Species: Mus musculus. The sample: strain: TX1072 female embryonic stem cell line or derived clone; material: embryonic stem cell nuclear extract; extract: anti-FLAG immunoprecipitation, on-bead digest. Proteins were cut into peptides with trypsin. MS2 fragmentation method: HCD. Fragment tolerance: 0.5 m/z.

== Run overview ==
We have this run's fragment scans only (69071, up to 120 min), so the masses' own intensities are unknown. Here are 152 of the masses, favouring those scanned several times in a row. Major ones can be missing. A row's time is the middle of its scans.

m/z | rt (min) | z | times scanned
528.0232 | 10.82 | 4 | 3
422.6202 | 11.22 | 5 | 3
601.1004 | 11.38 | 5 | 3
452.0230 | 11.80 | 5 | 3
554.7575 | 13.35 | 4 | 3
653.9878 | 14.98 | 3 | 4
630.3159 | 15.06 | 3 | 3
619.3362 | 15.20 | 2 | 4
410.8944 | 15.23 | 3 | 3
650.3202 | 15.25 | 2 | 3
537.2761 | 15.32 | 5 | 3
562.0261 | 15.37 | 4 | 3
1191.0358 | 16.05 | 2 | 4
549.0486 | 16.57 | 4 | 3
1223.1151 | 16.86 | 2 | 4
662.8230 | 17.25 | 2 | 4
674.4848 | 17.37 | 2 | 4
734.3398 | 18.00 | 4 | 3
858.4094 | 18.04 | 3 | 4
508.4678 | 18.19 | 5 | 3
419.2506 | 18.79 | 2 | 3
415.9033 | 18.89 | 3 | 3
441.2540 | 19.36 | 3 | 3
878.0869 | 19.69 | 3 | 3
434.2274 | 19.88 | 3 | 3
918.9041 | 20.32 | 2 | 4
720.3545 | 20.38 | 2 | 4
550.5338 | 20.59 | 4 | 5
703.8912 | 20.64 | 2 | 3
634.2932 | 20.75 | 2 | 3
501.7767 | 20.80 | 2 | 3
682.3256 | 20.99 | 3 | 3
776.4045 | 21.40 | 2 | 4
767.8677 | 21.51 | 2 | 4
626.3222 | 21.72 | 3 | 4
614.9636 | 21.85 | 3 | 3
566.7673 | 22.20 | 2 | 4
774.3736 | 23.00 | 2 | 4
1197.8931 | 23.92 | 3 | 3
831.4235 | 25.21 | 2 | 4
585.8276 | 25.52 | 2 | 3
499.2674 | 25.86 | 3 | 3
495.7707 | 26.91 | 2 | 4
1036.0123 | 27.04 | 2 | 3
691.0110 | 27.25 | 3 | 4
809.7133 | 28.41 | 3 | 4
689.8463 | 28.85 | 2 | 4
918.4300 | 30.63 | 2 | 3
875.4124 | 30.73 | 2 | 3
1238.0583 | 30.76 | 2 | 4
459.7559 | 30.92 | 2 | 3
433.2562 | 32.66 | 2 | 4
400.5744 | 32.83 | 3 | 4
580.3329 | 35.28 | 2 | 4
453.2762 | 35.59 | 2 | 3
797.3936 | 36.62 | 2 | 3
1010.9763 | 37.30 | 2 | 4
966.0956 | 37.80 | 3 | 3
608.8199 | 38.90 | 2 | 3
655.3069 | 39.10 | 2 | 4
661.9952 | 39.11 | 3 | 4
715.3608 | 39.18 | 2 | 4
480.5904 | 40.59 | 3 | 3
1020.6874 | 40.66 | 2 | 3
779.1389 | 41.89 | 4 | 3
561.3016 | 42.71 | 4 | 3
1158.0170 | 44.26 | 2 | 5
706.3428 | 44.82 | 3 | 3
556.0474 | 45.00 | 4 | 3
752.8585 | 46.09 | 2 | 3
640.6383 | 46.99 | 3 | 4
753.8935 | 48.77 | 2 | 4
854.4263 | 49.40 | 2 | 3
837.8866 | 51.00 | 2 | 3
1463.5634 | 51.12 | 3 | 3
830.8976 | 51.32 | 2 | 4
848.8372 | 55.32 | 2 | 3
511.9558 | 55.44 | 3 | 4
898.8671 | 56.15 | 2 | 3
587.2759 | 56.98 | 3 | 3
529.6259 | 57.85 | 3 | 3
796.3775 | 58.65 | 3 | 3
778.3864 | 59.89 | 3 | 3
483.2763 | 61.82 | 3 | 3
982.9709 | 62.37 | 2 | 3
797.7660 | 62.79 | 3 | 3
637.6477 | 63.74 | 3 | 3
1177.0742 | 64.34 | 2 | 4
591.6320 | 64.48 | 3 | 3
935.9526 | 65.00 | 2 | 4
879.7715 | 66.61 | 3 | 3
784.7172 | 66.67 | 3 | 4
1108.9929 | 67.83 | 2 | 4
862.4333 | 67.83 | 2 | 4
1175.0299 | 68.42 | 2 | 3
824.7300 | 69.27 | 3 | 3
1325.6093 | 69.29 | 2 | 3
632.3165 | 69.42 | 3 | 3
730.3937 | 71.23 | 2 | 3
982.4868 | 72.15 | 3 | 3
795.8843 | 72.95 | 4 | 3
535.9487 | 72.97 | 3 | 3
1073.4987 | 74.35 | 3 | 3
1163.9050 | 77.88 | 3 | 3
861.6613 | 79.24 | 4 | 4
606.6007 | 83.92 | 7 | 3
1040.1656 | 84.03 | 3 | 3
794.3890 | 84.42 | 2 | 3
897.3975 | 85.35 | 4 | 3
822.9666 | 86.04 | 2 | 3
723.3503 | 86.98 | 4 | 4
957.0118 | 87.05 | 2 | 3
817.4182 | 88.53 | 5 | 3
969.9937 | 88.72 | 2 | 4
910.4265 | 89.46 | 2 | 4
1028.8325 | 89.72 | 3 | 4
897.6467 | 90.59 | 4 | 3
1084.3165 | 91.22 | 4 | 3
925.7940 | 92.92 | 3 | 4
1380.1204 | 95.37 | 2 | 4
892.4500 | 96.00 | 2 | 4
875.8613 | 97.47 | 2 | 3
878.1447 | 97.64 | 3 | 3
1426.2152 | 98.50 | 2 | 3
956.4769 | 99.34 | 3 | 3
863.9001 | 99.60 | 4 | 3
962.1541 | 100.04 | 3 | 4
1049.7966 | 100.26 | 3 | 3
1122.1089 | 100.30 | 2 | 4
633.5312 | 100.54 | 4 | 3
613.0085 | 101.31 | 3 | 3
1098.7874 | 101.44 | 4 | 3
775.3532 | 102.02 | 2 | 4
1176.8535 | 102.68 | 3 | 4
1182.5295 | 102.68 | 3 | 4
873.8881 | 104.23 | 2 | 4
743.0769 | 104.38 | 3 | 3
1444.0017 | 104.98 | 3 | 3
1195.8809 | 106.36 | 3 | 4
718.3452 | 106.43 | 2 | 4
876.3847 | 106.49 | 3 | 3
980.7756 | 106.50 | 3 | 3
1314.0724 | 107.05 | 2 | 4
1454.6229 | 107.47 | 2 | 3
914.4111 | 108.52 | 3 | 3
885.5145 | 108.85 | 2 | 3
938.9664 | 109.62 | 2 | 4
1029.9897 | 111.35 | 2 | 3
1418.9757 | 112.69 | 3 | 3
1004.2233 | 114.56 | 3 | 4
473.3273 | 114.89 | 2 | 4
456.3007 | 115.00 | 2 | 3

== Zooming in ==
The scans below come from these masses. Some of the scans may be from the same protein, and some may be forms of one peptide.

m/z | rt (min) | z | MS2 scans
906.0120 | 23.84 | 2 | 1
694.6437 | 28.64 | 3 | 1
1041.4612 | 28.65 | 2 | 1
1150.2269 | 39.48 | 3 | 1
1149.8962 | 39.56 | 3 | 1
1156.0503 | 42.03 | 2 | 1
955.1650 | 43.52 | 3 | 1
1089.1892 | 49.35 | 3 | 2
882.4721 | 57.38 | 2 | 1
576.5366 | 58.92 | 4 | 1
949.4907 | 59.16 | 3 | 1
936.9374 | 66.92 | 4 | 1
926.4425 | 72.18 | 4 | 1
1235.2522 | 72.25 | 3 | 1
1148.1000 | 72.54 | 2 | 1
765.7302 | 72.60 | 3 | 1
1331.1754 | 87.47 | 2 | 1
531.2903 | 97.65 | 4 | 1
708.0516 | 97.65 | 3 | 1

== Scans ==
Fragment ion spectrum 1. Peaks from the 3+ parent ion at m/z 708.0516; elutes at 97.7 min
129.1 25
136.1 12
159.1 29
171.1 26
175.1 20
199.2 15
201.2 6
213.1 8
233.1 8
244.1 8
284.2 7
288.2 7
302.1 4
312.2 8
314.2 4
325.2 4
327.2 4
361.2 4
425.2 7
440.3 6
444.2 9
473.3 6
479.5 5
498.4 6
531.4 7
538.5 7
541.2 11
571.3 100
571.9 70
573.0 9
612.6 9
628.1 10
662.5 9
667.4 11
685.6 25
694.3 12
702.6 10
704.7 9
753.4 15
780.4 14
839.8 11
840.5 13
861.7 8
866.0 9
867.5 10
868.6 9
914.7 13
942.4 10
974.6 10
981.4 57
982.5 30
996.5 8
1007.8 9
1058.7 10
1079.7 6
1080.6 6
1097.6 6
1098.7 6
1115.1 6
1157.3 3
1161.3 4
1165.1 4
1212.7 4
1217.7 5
Peak identities: 175.1: y1; 201.2: y3²⁺; 288.2: y2; 440.3: y4-H2O; 444.2: b4; 541.2: b5; 571.3: y5; 612.6: y15³⁺ or b16³⁺; 662.5: b11²⁺; 667.4: y6-NH3; 685.6: y11²⁺; 753.4: b7; 839.8: y14²⁺; 861.7: b15²⁺; 974.6: b17²⁺; 981.4: b9
Rank 1: SAERPPDLDWRDLLGLLR (confidence 99%)

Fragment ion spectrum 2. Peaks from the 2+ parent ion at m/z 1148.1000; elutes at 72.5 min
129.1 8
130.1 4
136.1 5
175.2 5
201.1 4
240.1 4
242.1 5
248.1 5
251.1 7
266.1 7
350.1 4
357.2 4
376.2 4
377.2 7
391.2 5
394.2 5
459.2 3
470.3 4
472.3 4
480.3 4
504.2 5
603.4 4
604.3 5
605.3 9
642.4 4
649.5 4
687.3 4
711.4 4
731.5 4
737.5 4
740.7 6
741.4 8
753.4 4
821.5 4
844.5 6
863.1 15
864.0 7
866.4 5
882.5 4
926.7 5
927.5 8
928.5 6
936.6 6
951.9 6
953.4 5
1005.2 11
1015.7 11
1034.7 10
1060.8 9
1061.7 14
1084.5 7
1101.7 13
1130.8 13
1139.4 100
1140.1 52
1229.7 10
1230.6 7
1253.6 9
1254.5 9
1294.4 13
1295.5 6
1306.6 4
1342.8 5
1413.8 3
Peak identities: 175.2: y1; 248.1: b2-H2O; 266.1: b2; 376.2: b3-H2O; 377.2: b3-NH3; 391.2: y3; 394.2: b3; 504.2: y4; 603.4: y5; 604.3: b5-H2O; 605.3: b5-NH3; 731.5: y6; 753.4: b6; 844.5: y7; 882.5: b7; 953.4: b8; 1015.7: y17²⁺; 1101.7: y9; 1139.4: precursor-H2O²⁺; 1229.7: y10; 1230.6: y10+i; 1342.8: y11; 1413.8: y12
Rank 1: QHQLDMEALKQELQVLSER (confidence 90%)

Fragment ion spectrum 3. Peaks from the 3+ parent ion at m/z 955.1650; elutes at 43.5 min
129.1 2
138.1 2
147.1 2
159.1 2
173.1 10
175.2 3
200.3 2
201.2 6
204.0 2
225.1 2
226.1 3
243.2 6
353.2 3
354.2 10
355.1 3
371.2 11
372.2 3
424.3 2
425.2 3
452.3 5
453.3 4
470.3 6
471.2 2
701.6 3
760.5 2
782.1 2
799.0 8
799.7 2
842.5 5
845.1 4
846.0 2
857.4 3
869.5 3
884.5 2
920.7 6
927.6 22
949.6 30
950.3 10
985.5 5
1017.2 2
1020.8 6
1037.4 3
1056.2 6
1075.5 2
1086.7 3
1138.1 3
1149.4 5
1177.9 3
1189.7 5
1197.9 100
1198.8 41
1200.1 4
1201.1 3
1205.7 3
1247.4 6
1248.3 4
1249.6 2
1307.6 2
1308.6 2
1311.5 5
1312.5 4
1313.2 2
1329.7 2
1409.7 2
Peak identities: 159.1: imm W; 175.2: y1; 226.1: b2-NH3; 243.2: b2; 353.2: b3-H2O; 354.2: b3-NH3; 355.1: b3-NH3+i; 371.2: b3; 372.2: b3+i; 452.3: b4-H2O; 470.3: b4; 471.2: b4+i; 760.5: y7; 857.4: y8; 920.7: y17²⁺; 949.6: precursor-H2O³⁺; 985.5: y9; 1020.8: y19²⁺; 1056.2: y20²⁺; 1149.4: y21²⁺; 1197.9: y22²⁺; 1247.4: y23²⁺; 1311.5: y24²⁺
Rank 1: QNQVPWASISLRPTQGDKPQTSAPTR (confidence 90%)

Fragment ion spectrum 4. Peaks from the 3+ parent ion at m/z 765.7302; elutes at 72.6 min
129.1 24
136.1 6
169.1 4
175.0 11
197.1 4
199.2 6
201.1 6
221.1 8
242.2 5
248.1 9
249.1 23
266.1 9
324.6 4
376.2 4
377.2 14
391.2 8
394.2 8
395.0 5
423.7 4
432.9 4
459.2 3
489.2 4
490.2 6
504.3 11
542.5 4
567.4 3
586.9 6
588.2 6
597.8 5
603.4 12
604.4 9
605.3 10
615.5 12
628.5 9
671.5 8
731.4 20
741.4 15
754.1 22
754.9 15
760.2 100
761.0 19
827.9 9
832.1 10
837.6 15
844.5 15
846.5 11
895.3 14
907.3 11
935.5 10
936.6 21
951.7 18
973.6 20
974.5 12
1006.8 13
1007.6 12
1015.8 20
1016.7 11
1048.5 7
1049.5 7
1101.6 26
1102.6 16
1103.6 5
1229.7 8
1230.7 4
Same neutral mass as scan 2, at another charge and at about the same time. Shared peaks include scan 2's y3, y4, y5, y6, y7, y9, y10 and y17²⁺.
Peak identities: 175.0: y1; 248.1: b2-H2O; 249.1: b2-NH3; 266.1: b2; 376.2: b3-H2O; 377.2: b3-NH3 or b6²⁺; 391.2: y3; 394.2: b3; 489.2: b4-H2O; 490.2: b4-NH3; 504.3: y4; 542.5: y9-H2O²⁺; 597.8: b10²⁺; 603.4: y5; 605.3: b5-NH3; 615.5: y10²⁺; 731.4: y6; 760.2: precursor-H2O³⁺; 837.6: y14²⁺; 844.5: y7; 895.3: y15²⁺; 935.5: b8-H2O; 951.7: y16²⁺; 973.6: y8; 974.5: y8+i; 1006.8: y17-H2O²⁺; 1015.8: y17²⁺; 1048.5: b9-H2O; 1101.6: y9; 1102.6: y9+i; 1229.7: y10; 1230.7: y10+i
Rank 1: QHQLDMEALKQELQVLSER (confidence 99%)

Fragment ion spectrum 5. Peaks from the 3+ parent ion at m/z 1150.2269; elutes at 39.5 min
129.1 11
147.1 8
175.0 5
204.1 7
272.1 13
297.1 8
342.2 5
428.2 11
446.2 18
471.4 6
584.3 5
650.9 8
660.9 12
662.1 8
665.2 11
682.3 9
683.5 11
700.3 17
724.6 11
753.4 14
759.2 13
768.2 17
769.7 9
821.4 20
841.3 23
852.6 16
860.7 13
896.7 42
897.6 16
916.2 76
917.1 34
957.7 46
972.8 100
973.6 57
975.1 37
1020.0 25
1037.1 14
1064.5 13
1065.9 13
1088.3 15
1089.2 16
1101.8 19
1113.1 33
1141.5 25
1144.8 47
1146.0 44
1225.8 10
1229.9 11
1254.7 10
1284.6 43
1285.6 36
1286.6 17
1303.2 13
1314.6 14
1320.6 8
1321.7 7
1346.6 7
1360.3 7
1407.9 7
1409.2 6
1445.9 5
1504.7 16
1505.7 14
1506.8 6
Peak identities: 129.1: y1-H2O; 147.1: y1; 175.0: y3²⁺; 428.2: y4-H2O; 446.2: y4; 471.4: b5; 665.2: b7; 724.6: b14²⁺; 753.4: y14²⁺; 768.2: b15²⁺; 821.4: b8; 896.7: b27³⁺; 916.2: b18²⁺; 957.7: y18²⁺; 972.8: b19²⁺; 1064.5: b21²⁺; 1065.9: y20²⁺; 1101.8: b32³⁺; 1113.1: b22²⁺; 1314.6: y25²⁺; 1409.2: b28²⁺
Rank 1: ATLANGHRPGQQSESPAQLPSPACTSTQ[Deamidated]WPTTK (confidence 40%); ATLANGHRPGQQSESPAQLPSPACTSTQWPTTK as its M+1 isotope (confidence 35%)

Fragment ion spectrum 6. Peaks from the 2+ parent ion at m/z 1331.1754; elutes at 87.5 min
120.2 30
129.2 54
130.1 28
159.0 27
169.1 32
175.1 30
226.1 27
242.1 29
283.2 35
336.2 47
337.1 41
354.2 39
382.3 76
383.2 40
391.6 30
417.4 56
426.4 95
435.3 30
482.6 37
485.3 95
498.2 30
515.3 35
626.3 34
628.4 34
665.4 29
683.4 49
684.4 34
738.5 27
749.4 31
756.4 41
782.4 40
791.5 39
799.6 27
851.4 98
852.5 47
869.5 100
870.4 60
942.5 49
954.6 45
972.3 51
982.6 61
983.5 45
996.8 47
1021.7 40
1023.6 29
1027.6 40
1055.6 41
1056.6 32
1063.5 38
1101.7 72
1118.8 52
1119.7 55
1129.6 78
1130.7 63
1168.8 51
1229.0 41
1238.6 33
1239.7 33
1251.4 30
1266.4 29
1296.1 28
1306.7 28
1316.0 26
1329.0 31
Peak identities: 129.2: y1-H2O; 159.0: imm W; 242.1: b2; 738.5: b6-H2O; 749.4: y7; 756.4: b6; 942.5: b7; 1055.6: b8; 1056.6: b8+i; 1063.5: y11; 1168.8: b9
Rank 1: LQQEKEWLLAEETAATASAIEAMK (confidence 90%)

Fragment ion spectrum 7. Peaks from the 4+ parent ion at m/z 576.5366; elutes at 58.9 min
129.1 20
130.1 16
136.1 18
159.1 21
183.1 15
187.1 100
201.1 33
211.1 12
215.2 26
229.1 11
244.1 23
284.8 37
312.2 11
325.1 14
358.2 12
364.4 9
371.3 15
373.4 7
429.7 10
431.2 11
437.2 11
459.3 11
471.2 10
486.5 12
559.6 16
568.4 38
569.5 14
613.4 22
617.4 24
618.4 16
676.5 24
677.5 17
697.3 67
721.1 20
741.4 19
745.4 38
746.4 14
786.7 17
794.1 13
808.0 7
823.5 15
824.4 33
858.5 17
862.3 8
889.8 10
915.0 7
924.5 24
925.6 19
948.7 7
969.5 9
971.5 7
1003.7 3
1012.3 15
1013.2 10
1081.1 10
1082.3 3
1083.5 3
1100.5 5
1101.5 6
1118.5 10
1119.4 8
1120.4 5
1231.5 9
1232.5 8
Peak identities: 136.1: imm Y; 159.1: imm W; 187.1: a2; 215.2: b2; 373.4: y6²⁺; 431.2: y3; 486.5: y8²⁺; 617.4: y5; 697.3: y16³⁺; 745.4: y6; 746.4: y6+i; 794.1: y12²⁺; 858.5: y7; 915.0: y14²⁺; 971.5: y8; 1100.5: y9; 1101.5: y17²⁺
Rank 1: TLMENQHWYELIQDAQKR (confidence 99%)

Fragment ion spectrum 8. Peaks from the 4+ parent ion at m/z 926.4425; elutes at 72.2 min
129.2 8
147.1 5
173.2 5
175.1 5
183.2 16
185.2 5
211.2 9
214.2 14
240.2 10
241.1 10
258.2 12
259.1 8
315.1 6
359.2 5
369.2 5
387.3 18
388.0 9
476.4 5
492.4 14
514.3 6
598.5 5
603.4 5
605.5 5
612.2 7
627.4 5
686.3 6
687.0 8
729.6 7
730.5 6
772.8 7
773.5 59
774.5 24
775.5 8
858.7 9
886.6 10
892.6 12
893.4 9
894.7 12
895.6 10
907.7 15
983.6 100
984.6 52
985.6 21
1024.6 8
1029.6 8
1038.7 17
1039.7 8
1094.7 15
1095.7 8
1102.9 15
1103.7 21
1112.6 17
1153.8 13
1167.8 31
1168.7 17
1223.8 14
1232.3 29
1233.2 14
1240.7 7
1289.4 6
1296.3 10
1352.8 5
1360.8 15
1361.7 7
Peak identities: 129.2: y1-H2O; 147.1: y1; 214.2: b2; 315.1: b3; 387.3: y7²⁺; 476.4: y4; 492.4: y9²⁺; 605.5: y5; 773.5: y7; 774.5: y7+i; 886.6: y8; 907.7: b22³⁺; 983.6: y9; 984.6: y9+i; 1029.6: b17-H2O²⁺; 1038.7: b17²⁺; 1102.9: b18²⁺; 1112.6: y10; 1167.8: b19²⁺; 1232.3: b20²⁺; 1240.7: y11; 1296.3: b21²⁺; 1352.8: y12-NH3; 1360.8: b22²⁺
Rank 1: VNTTEEENFKQHYIDLNEEEQEPLPAELCLK (confidence 99%)

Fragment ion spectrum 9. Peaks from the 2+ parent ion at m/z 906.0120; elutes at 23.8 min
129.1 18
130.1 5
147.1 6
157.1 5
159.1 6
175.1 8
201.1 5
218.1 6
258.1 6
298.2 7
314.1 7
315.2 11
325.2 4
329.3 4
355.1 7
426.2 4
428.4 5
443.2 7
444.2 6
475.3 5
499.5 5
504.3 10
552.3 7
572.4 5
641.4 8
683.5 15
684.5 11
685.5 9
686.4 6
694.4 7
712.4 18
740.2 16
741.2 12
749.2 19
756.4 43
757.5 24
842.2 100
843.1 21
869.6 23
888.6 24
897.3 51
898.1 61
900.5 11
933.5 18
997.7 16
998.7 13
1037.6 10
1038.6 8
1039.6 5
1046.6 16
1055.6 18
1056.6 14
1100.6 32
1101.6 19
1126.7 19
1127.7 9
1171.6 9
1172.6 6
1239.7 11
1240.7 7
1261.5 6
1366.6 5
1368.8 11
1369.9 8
Peak identities: 129.1: y1-H2O; 147.1: y1; 159.1: imm W; 298.2: b2-NH3; 315.2: b2; 426.2: b3-NH3; 443.2: b3; 499.5: y8²⁺; 572.4: b4; 641.4: y5-H2O; 749.2: y12²⁺; 756.4: y6; 757.5: y6+i; 842.2: y13²⁺; 869.6: y7; 897.3: precursor-H2O²⁺; 997.7: y8; 1037.6: b8-H2O; 1055.6: b8; 1056.6: b8+i; 1126.7: y9; 1127.7: y9+i; 1239.7: y10; 1240.7: y10+i; 1368.8: y11; 1369.9: y11+i
Rank 1: KWQELEKLPLRENK (confidence 99%)

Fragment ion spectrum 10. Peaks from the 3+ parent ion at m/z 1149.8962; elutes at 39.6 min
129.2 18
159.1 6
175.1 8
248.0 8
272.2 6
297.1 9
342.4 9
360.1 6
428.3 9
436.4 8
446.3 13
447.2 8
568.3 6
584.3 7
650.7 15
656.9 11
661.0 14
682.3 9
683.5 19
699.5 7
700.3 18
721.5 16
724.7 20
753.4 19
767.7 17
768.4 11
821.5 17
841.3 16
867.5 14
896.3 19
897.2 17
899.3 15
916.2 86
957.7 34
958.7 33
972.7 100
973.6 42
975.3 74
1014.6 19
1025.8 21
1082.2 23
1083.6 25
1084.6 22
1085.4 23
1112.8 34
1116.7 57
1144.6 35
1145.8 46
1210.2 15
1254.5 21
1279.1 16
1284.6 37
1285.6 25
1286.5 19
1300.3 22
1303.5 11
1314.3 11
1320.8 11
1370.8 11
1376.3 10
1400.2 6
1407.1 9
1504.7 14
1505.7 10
Peak identities: 129.2: y1-H2O; 159.1: imm W; 175.1: y3²⁺; 248.0: y2; 428.3: y4-H2O; 446.3: y4; 661.0: y12²⁺; 724.7: b14²⁺; 767.7: b15²⁺; 821.5: b8; 916.2: b18²⁺; 957.7: y18²⁺; 972.7: b19²⁺; 975.3: b10; 1112.8: b22²⁺; 1303.5: y12-NH3; 1314.3: y25²⁺; 1320.8: y12; 1504.7: y14; 1505.7: y14+i
Rank 1: ATLANGHRPGQQSESPAQLPSPACTSTQWPTTK (confidence 90%)

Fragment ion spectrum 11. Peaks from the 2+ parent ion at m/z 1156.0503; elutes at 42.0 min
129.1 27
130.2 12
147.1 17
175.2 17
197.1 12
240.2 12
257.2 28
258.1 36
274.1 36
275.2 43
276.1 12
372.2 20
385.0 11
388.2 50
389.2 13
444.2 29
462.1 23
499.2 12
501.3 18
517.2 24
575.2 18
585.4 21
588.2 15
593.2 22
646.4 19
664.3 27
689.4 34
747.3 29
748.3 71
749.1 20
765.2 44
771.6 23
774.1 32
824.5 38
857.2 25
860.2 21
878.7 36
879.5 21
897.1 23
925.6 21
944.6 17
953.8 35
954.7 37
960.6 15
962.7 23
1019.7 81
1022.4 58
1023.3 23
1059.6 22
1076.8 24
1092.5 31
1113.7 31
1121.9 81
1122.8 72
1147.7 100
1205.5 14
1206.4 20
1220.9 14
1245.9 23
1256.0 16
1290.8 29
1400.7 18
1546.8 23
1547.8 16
Peak identities: 129.1: y1-H2O; 147.1: y1; 257.2: y2-H2O; 258.1: y2-NH3; 274.1: b3; 275.2: y2; 388.2: y3; 389.2: y3+i; 444.2: b5-H2O; 462.1: b5; 501.3: y4; 575.2: b6-H2O; 585.4: y5-NH3; 593.2: b6; 646.4: b7-H2O; 664.3: b7; 689.4: y6; 747.3: b8-H2O; 765.2: b8; 774.1: y14²⁺; 824.5: y15²⁺; 860.2: y16²⁺; 925.6: y17²⁺; 953.8: y18²⁺; 960.6: y8; 1019.7: y19²⁺; 1546.8: y14; 1547.8: y14+i
Rank 1: SADMGMATPSSSVERDSTILQK (confidence 99%)

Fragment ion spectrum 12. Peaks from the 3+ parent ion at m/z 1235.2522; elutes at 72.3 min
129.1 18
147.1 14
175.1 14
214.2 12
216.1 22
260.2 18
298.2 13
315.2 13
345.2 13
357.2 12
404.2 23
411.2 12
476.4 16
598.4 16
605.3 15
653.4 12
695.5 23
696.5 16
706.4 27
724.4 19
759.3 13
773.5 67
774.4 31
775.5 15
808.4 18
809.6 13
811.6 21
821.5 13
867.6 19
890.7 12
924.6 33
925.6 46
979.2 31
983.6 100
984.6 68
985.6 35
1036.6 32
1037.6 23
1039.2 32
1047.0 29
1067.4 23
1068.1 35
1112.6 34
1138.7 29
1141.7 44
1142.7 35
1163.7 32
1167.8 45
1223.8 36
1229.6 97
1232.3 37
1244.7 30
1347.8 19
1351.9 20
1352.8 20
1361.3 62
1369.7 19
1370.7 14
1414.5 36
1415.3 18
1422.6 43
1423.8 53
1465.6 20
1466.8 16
Peak identities: 129.1: y1-H2O; 147.1: y1; 214.2: b2; 260.2: y2; 298.2: b3-NH3; 315.2: b3; 345.2: y3-H2O; 476.4: y4; 605.3: y5; 773.5: y7; 774.4: y7+i; 811.6: b13²⁺; 925.6: b15²⁺; 983.6: y9; 984.6: y9+i; 1039.2: b17²⁺; 1112.6: y10; 1167.8: b19²⁺; 1229.6: precursor-H2O³⁺; 1361.3: b22²⁺; 1369.7: y12; 1370.7: y12+i
Rank 1: VNTTEEENFKQ[Deamidated]HYIDLNEEEQEPLPAELCLK (confidence 40%); VNTTEEEN[Deamidated]FKQHYIDLNEEEQEPLPAELCLK (confidence 40%); VNTTEEENFKQHYIDLN[Deamidated]EEEQEPLPAELCLK (confidence 5%)
The doubt is over which residue is modified.

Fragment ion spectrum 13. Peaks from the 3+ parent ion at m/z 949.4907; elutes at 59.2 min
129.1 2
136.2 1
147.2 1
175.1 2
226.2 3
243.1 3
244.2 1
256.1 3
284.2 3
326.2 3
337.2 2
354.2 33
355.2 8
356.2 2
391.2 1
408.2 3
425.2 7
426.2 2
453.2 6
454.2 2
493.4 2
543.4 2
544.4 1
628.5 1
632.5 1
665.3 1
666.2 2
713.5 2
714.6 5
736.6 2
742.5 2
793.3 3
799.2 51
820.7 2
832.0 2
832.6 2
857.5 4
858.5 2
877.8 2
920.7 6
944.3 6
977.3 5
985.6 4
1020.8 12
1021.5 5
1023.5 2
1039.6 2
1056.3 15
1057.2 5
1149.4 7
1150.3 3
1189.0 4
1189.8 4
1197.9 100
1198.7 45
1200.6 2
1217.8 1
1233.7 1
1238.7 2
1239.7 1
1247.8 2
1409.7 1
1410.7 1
Relative to scan 3, the neutral mass is about 17.02 Da lighter. The peaks in common include that scan's y1, y8, y9, y17²⁺, y19²⁺, y20²⁺, y21²⁺ and y22²⁺. Moved by the same mass: scan 3's b2 to 226.2, b3 to 354.2, b4 to 453.2.
Peak identities: 175.1: y1; 226.2: b2; 326.2: a3; 337.2: b3-NH3; 354.2: b3; 355.2: b3+i; 425.2: a4; 453.2: b4; 454.2: b4+i; 799.2: y22³⁺; 820.7: y15²⁺; 832.0: y23³⁺; 857.5: y8; 858.5: y8+i; 920.7: y17²⁺; 977.3: y18²⁺; 985.6: y9; 1020.8: y19²⁺; 1056.3: y20²⁺; 1149.4: y21²⁺; 1197.9: y22²⁺
Rank 1: [Gln->pyro-Glu]-QNQVPWASISLRPTQGDKPQTSAPTR (confidence 99%)

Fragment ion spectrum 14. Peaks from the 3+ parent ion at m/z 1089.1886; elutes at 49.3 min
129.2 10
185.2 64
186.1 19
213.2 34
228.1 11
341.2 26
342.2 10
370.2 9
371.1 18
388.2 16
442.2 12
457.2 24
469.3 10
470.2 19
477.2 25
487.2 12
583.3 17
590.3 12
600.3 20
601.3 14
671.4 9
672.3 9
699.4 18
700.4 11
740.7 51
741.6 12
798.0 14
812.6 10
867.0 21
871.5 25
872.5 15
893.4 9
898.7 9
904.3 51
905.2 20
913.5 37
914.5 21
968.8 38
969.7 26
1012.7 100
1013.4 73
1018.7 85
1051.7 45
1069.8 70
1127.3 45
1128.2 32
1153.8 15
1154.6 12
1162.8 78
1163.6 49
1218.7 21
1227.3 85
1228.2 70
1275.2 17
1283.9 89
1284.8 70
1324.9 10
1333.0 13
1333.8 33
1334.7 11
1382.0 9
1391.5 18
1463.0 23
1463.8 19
Peak identities: 129.2: y1-H2O; 185.2: a2; 213.2: b2; 341.2: b3; 457.2: a5; 477.2: y4; 583.3: b6-NH3; 590.3: y5; 600.3: b6; 671.4: a7; 699.4: b7; 700.4: b7+i; 740.7: y13²⁺; 798.0: y14²⁺; 812.6: b8 or y22-H2O³⁺; 871.5: y8; 872.5: y8+i; 893.4: b17²⁺; 904.3: y16²⁺; 913.5: a9; 968.8: y17²⁺; 1012.7: b10; 1069.8: y19²⁺; 1127.3: y20²⁺; 1162.8: y21²⁺; 1227.3: y22²⁺; 1283.9: y23²⁺; 1333.0: y24²⁺; 1463.0: y27²⁺
Rank 1: IVQGSDVLEADSDEPDDHRVSEPLAISNEK as its M+1 isotope (confidence 85%)

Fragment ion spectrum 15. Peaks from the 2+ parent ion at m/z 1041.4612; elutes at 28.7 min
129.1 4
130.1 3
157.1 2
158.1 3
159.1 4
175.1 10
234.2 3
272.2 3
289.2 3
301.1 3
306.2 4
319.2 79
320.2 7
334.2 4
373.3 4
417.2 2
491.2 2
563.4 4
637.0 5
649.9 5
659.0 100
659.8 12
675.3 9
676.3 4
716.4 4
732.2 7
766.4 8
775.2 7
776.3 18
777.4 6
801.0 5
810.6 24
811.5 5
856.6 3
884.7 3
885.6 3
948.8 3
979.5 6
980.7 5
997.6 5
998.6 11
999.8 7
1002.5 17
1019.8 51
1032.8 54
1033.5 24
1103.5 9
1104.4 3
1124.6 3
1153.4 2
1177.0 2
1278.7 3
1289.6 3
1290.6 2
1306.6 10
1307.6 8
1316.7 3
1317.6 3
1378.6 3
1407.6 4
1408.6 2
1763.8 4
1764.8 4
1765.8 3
Peak identities: 157.1: y1-H2O; 158.1: y1-NH3; 175.1: y1; 301.1: y3-H2O; 306.2: a2; 319.2: y3; 334.2: b2; 417.2: y4-NH3; 491.2: y5; 659.0: y13²⁺; 675.3: y7; 676.3: y7+i; 716.4: y14²⁺; 766.4: b6; 776.3: y8; 777.4: y8+i; 810.6: y16²⁺; 979.5: b8; 1002.5: y10; 1032.8: precursor-H2O²⁺; 1103.5: y11; 1104.4: y11+i; 1289.6: b11-NH3; 1290.6: b11-NH3+i; 1306.6: b11; 1307.6: b11+i; 1316.7: y13; 1407.6: b12; 1408.6: b12+i; 1763.8: b16; 1764.8: b16+i
Rank 1: WFESTDGRTPETPSGDGSR (confidence 99%)

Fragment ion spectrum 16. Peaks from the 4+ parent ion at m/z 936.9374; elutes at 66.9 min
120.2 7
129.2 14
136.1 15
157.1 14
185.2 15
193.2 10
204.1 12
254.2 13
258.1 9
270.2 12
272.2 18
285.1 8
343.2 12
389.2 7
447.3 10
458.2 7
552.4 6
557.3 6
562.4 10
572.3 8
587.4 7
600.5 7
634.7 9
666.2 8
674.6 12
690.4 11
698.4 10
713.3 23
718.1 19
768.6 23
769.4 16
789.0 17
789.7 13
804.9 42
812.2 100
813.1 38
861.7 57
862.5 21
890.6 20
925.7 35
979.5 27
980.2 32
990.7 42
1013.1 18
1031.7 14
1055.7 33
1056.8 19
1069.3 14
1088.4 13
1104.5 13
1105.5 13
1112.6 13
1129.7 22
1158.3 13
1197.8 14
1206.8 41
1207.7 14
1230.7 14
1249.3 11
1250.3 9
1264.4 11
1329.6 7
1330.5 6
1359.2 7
Peak identities: 120.2: imm F; 129.2: a2 or y1-H2O; 157.1: b2; 204.1: y2; 270.2: b3; 285.1: y3-H2O; 447.3: y5; 562.4: y6; 600.5: b12²⁺; 674.6: y13²⁺; 690.4: y7; 718.1: y14²⁺; 768.6: y15²⁺; 812.2: y16²⁺; 861.7: y17²⁺; 890.6: y9; 925.7: y18²⁺; 979.5: b10-H2O; 1055.7: y20²⁺; 1104.5: y11; 1105.5: b21²⁺; 1112.6: b11; 1329.6: y13-H2O; 1330.5: y13-H2O+i
Rank 1: GVIMSAHSLTDSSSDFMEQVSTSNEDVSLKDGSVGK (confidence 90%)

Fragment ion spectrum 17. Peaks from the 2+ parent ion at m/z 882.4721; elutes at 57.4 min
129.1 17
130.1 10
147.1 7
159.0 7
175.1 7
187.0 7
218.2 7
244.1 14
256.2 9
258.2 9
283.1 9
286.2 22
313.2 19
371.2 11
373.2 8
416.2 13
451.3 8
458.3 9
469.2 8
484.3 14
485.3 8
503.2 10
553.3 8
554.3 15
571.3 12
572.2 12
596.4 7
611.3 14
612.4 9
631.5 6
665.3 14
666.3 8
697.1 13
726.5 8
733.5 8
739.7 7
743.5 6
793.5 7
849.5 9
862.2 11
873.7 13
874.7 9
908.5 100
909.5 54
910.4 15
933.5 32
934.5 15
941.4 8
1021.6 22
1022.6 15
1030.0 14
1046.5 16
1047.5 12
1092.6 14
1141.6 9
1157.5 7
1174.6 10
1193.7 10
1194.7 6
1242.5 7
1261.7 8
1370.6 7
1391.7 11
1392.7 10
Peak identities: 129.1: y1-H2O; 147.1: y1; 159.0: imm W; 244.1: y2; 258.2: a2; 286.2: b2; 373.2: b3; 553.3: b5-H2O; 554.3: y6; 571.3: b5; 611.3: y7; 743.5: b7; 793.5: y9-H2O; 873.7: precursor-H2O²⁺; 908.5: y10; 909.5: y10+i; 1021.6: y11; 1022.6: y11+i; 1092.6: y12; 1193.7: y13; 1194.7: y13+i; 1391.7: y15; 1392.7: y15+i
Rank 1: VWSPTTALPAEGPAAAPK (confidence 99%)

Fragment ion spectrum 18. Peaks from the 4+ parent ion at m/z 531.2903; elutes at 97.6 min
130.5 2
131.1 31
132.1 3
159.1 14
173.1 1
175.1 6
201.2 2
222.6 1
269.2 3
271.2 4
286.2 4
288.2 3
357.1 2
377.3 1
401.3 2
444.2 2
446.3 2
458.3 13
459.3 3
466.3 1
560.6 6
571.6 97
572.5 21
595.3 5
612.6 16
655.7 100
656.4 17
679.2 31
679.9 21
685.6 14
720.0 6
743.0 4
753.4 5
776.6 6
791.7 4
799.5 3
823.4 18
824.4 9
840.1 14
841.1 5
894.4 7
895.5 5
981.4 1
The same neutral mass as scan 1, at another charge and at about the same time. Shared peaks include scan 1's b4, b7, b9, y1, y11²⁺ and y14²⁺.
Peak identities: 131.1: a2; 175.1: y1; 286.2: y5²⁺; 401.3: y3; 444.2: b4; 458.3: y4; 459.3: y4+i; 571.6: y9²⁺; 612.6: y15³⁺ or b16³⁺; 655.7: y16³⁺; 679.2: y17³⁺; 685.6: y11²⁺; 720.0: b12²⁺; 743.0: y12²⁺; 753.4: b7; 776.6: b13²⁺; 791.7: y13²⁺; 799.5: y7; 840.1: y14²⁺; 981.4: b9
Rank 1: SAERPPDLDWRDLLGLLR (confidence 99%)

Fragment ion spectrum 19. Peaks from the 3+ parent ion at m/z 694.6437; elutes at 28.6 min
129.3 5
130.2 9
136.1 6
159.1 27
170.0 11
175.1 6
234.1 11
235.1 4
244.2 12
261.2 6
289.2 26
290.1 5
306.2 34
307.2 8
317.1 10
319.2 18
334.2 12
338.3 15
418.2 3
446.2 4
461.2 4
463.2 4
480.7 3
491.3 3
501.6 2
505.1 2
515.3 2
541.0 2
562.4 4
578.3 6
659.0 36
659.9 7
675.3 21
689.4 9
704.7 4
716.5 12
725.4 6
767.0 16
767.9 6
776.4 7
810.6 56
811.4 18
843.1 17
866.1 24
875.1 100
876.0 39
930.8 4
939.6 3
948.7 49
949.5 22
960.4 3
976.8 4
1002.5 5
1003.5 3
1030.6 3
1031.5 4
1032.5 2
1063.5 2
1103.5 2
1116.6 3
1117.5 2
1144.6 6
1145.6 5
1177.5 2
Same neutral mass as scan 15, in a different charge state and at about the same time. The peaks in common include that scan's y5, y7, y8, y10, y11, y13²⁺, y14²⁺ and y16²⁺.
Peak identities: 159.1: imm W; 175.1: y1; 244.2: y2-H2O; 306.2: a2; 319.2: y3; 334.2: b2; 338.3: y7²⁺; 463.2: b3; 491.3: y5; 578.3: y6; 659.0: y13²⁺; 675.3: y7; 704.7: b12²⁺; 716.5: y14²⁺; 767.0: y15²⁺; 776.4: y8; 810.6: y16²⁺; 866.1: y17-H2O²⁺; 875.1: y17²⁺; 948.7: y18²⁺; 1002.5: y10; 1003.5: y10+i; 1103.5: y11; 1177.5: b10
Rank 1: WFESTDGRTPETPSGDGSR (confidence 99%)

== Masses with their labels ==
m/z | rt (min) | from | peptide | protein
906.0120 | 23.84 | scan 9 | KWQELEKLPLRENK | Triobp
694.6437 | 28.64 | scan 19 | WFESTDGRTPETPSGDGSR | Triobp
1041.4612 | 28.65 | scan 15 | WFESTDGRTPETPSGDGSR | Triobp
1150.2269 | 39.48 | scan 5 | ATLANGHRPGQQSESPAQLPSPACTSTQ[Deamidated]WPTTK (only a guess) | Triobp, if the peptide is right
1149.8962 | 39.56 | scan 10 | ATLANGHRPGQQSESPAQLPSPACTSTQWPTTK | Triobp
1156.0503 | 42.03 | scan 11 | SADMGMATPSSSVERDSTILQK | Setx
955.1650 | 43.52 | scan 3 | QNQVPWASISLRPTQGDKPQTSAPTR | Triobp
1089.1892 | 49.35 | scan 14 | IVQGSDVLEADSDEPDDHRVSEPLAISNEK as its M+1 isotope | Setx
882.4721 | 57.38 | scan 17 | VWSPTTALPAEGPAAAPK | Triobp
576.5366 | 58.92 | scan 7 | TLMENQHWYELIQDAQKR | Setx
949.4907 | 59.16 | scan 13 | [Gln->pyro-Glu]-QNQVPWASISLRPTQGDKPQTSAPTR | Triobp
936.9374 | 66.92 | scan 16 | GVIMSAHSLTDSSSDFMEQVSTSNEDVSLKDGSVGK | Setx
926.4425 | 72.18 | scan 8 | VNTTEEENFKQHYIDLNEEEQEPLPAELCLK | Setx
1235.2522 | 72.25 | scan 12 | VNTTEEENFKQ[Deamidated]HYIDLNEEEQEPLPAELCLK (site uncertain) | Setx
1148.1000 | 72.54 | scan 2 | QHQLDMEALKQELQVLSER | Triobp
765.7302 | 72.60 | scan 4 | QHQLDMEALKQELQVLSER | Triobp
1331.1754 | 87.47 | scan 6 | LQQEKEWLLAEETAATASAIEAMK | Triobp
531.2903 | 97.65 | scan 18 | SAERPPDLDWRDLLGLLR | Triobp
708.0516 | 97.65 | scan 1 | SAERPPDLDWRDLLGLLR | Triobp

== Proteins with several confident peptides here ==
- Scans 1, 2, 3, 4, 6, 9, 10, 13, 15, 17, 18 and 19: 8 peptides of TRIO and F-actin-binding protein (Triobp, Q99KW3). These scans cover residues 91-108, 602-627, 1218-1235, 1304-1336, 1639-1657, 1679-1692, 1790-1813 and 1840-1858 of its 2014 residues. Scan 5 may belong here too.
- Scans 7, 8, 11, 12, 14 and 16: 5 peptides of Probable helicase senataxin (Setx, A2AKX3). These scans cover residues 659-689, 736-771, 1189-1210, 1365-1394 and 2403-2420 of its 2646 residues.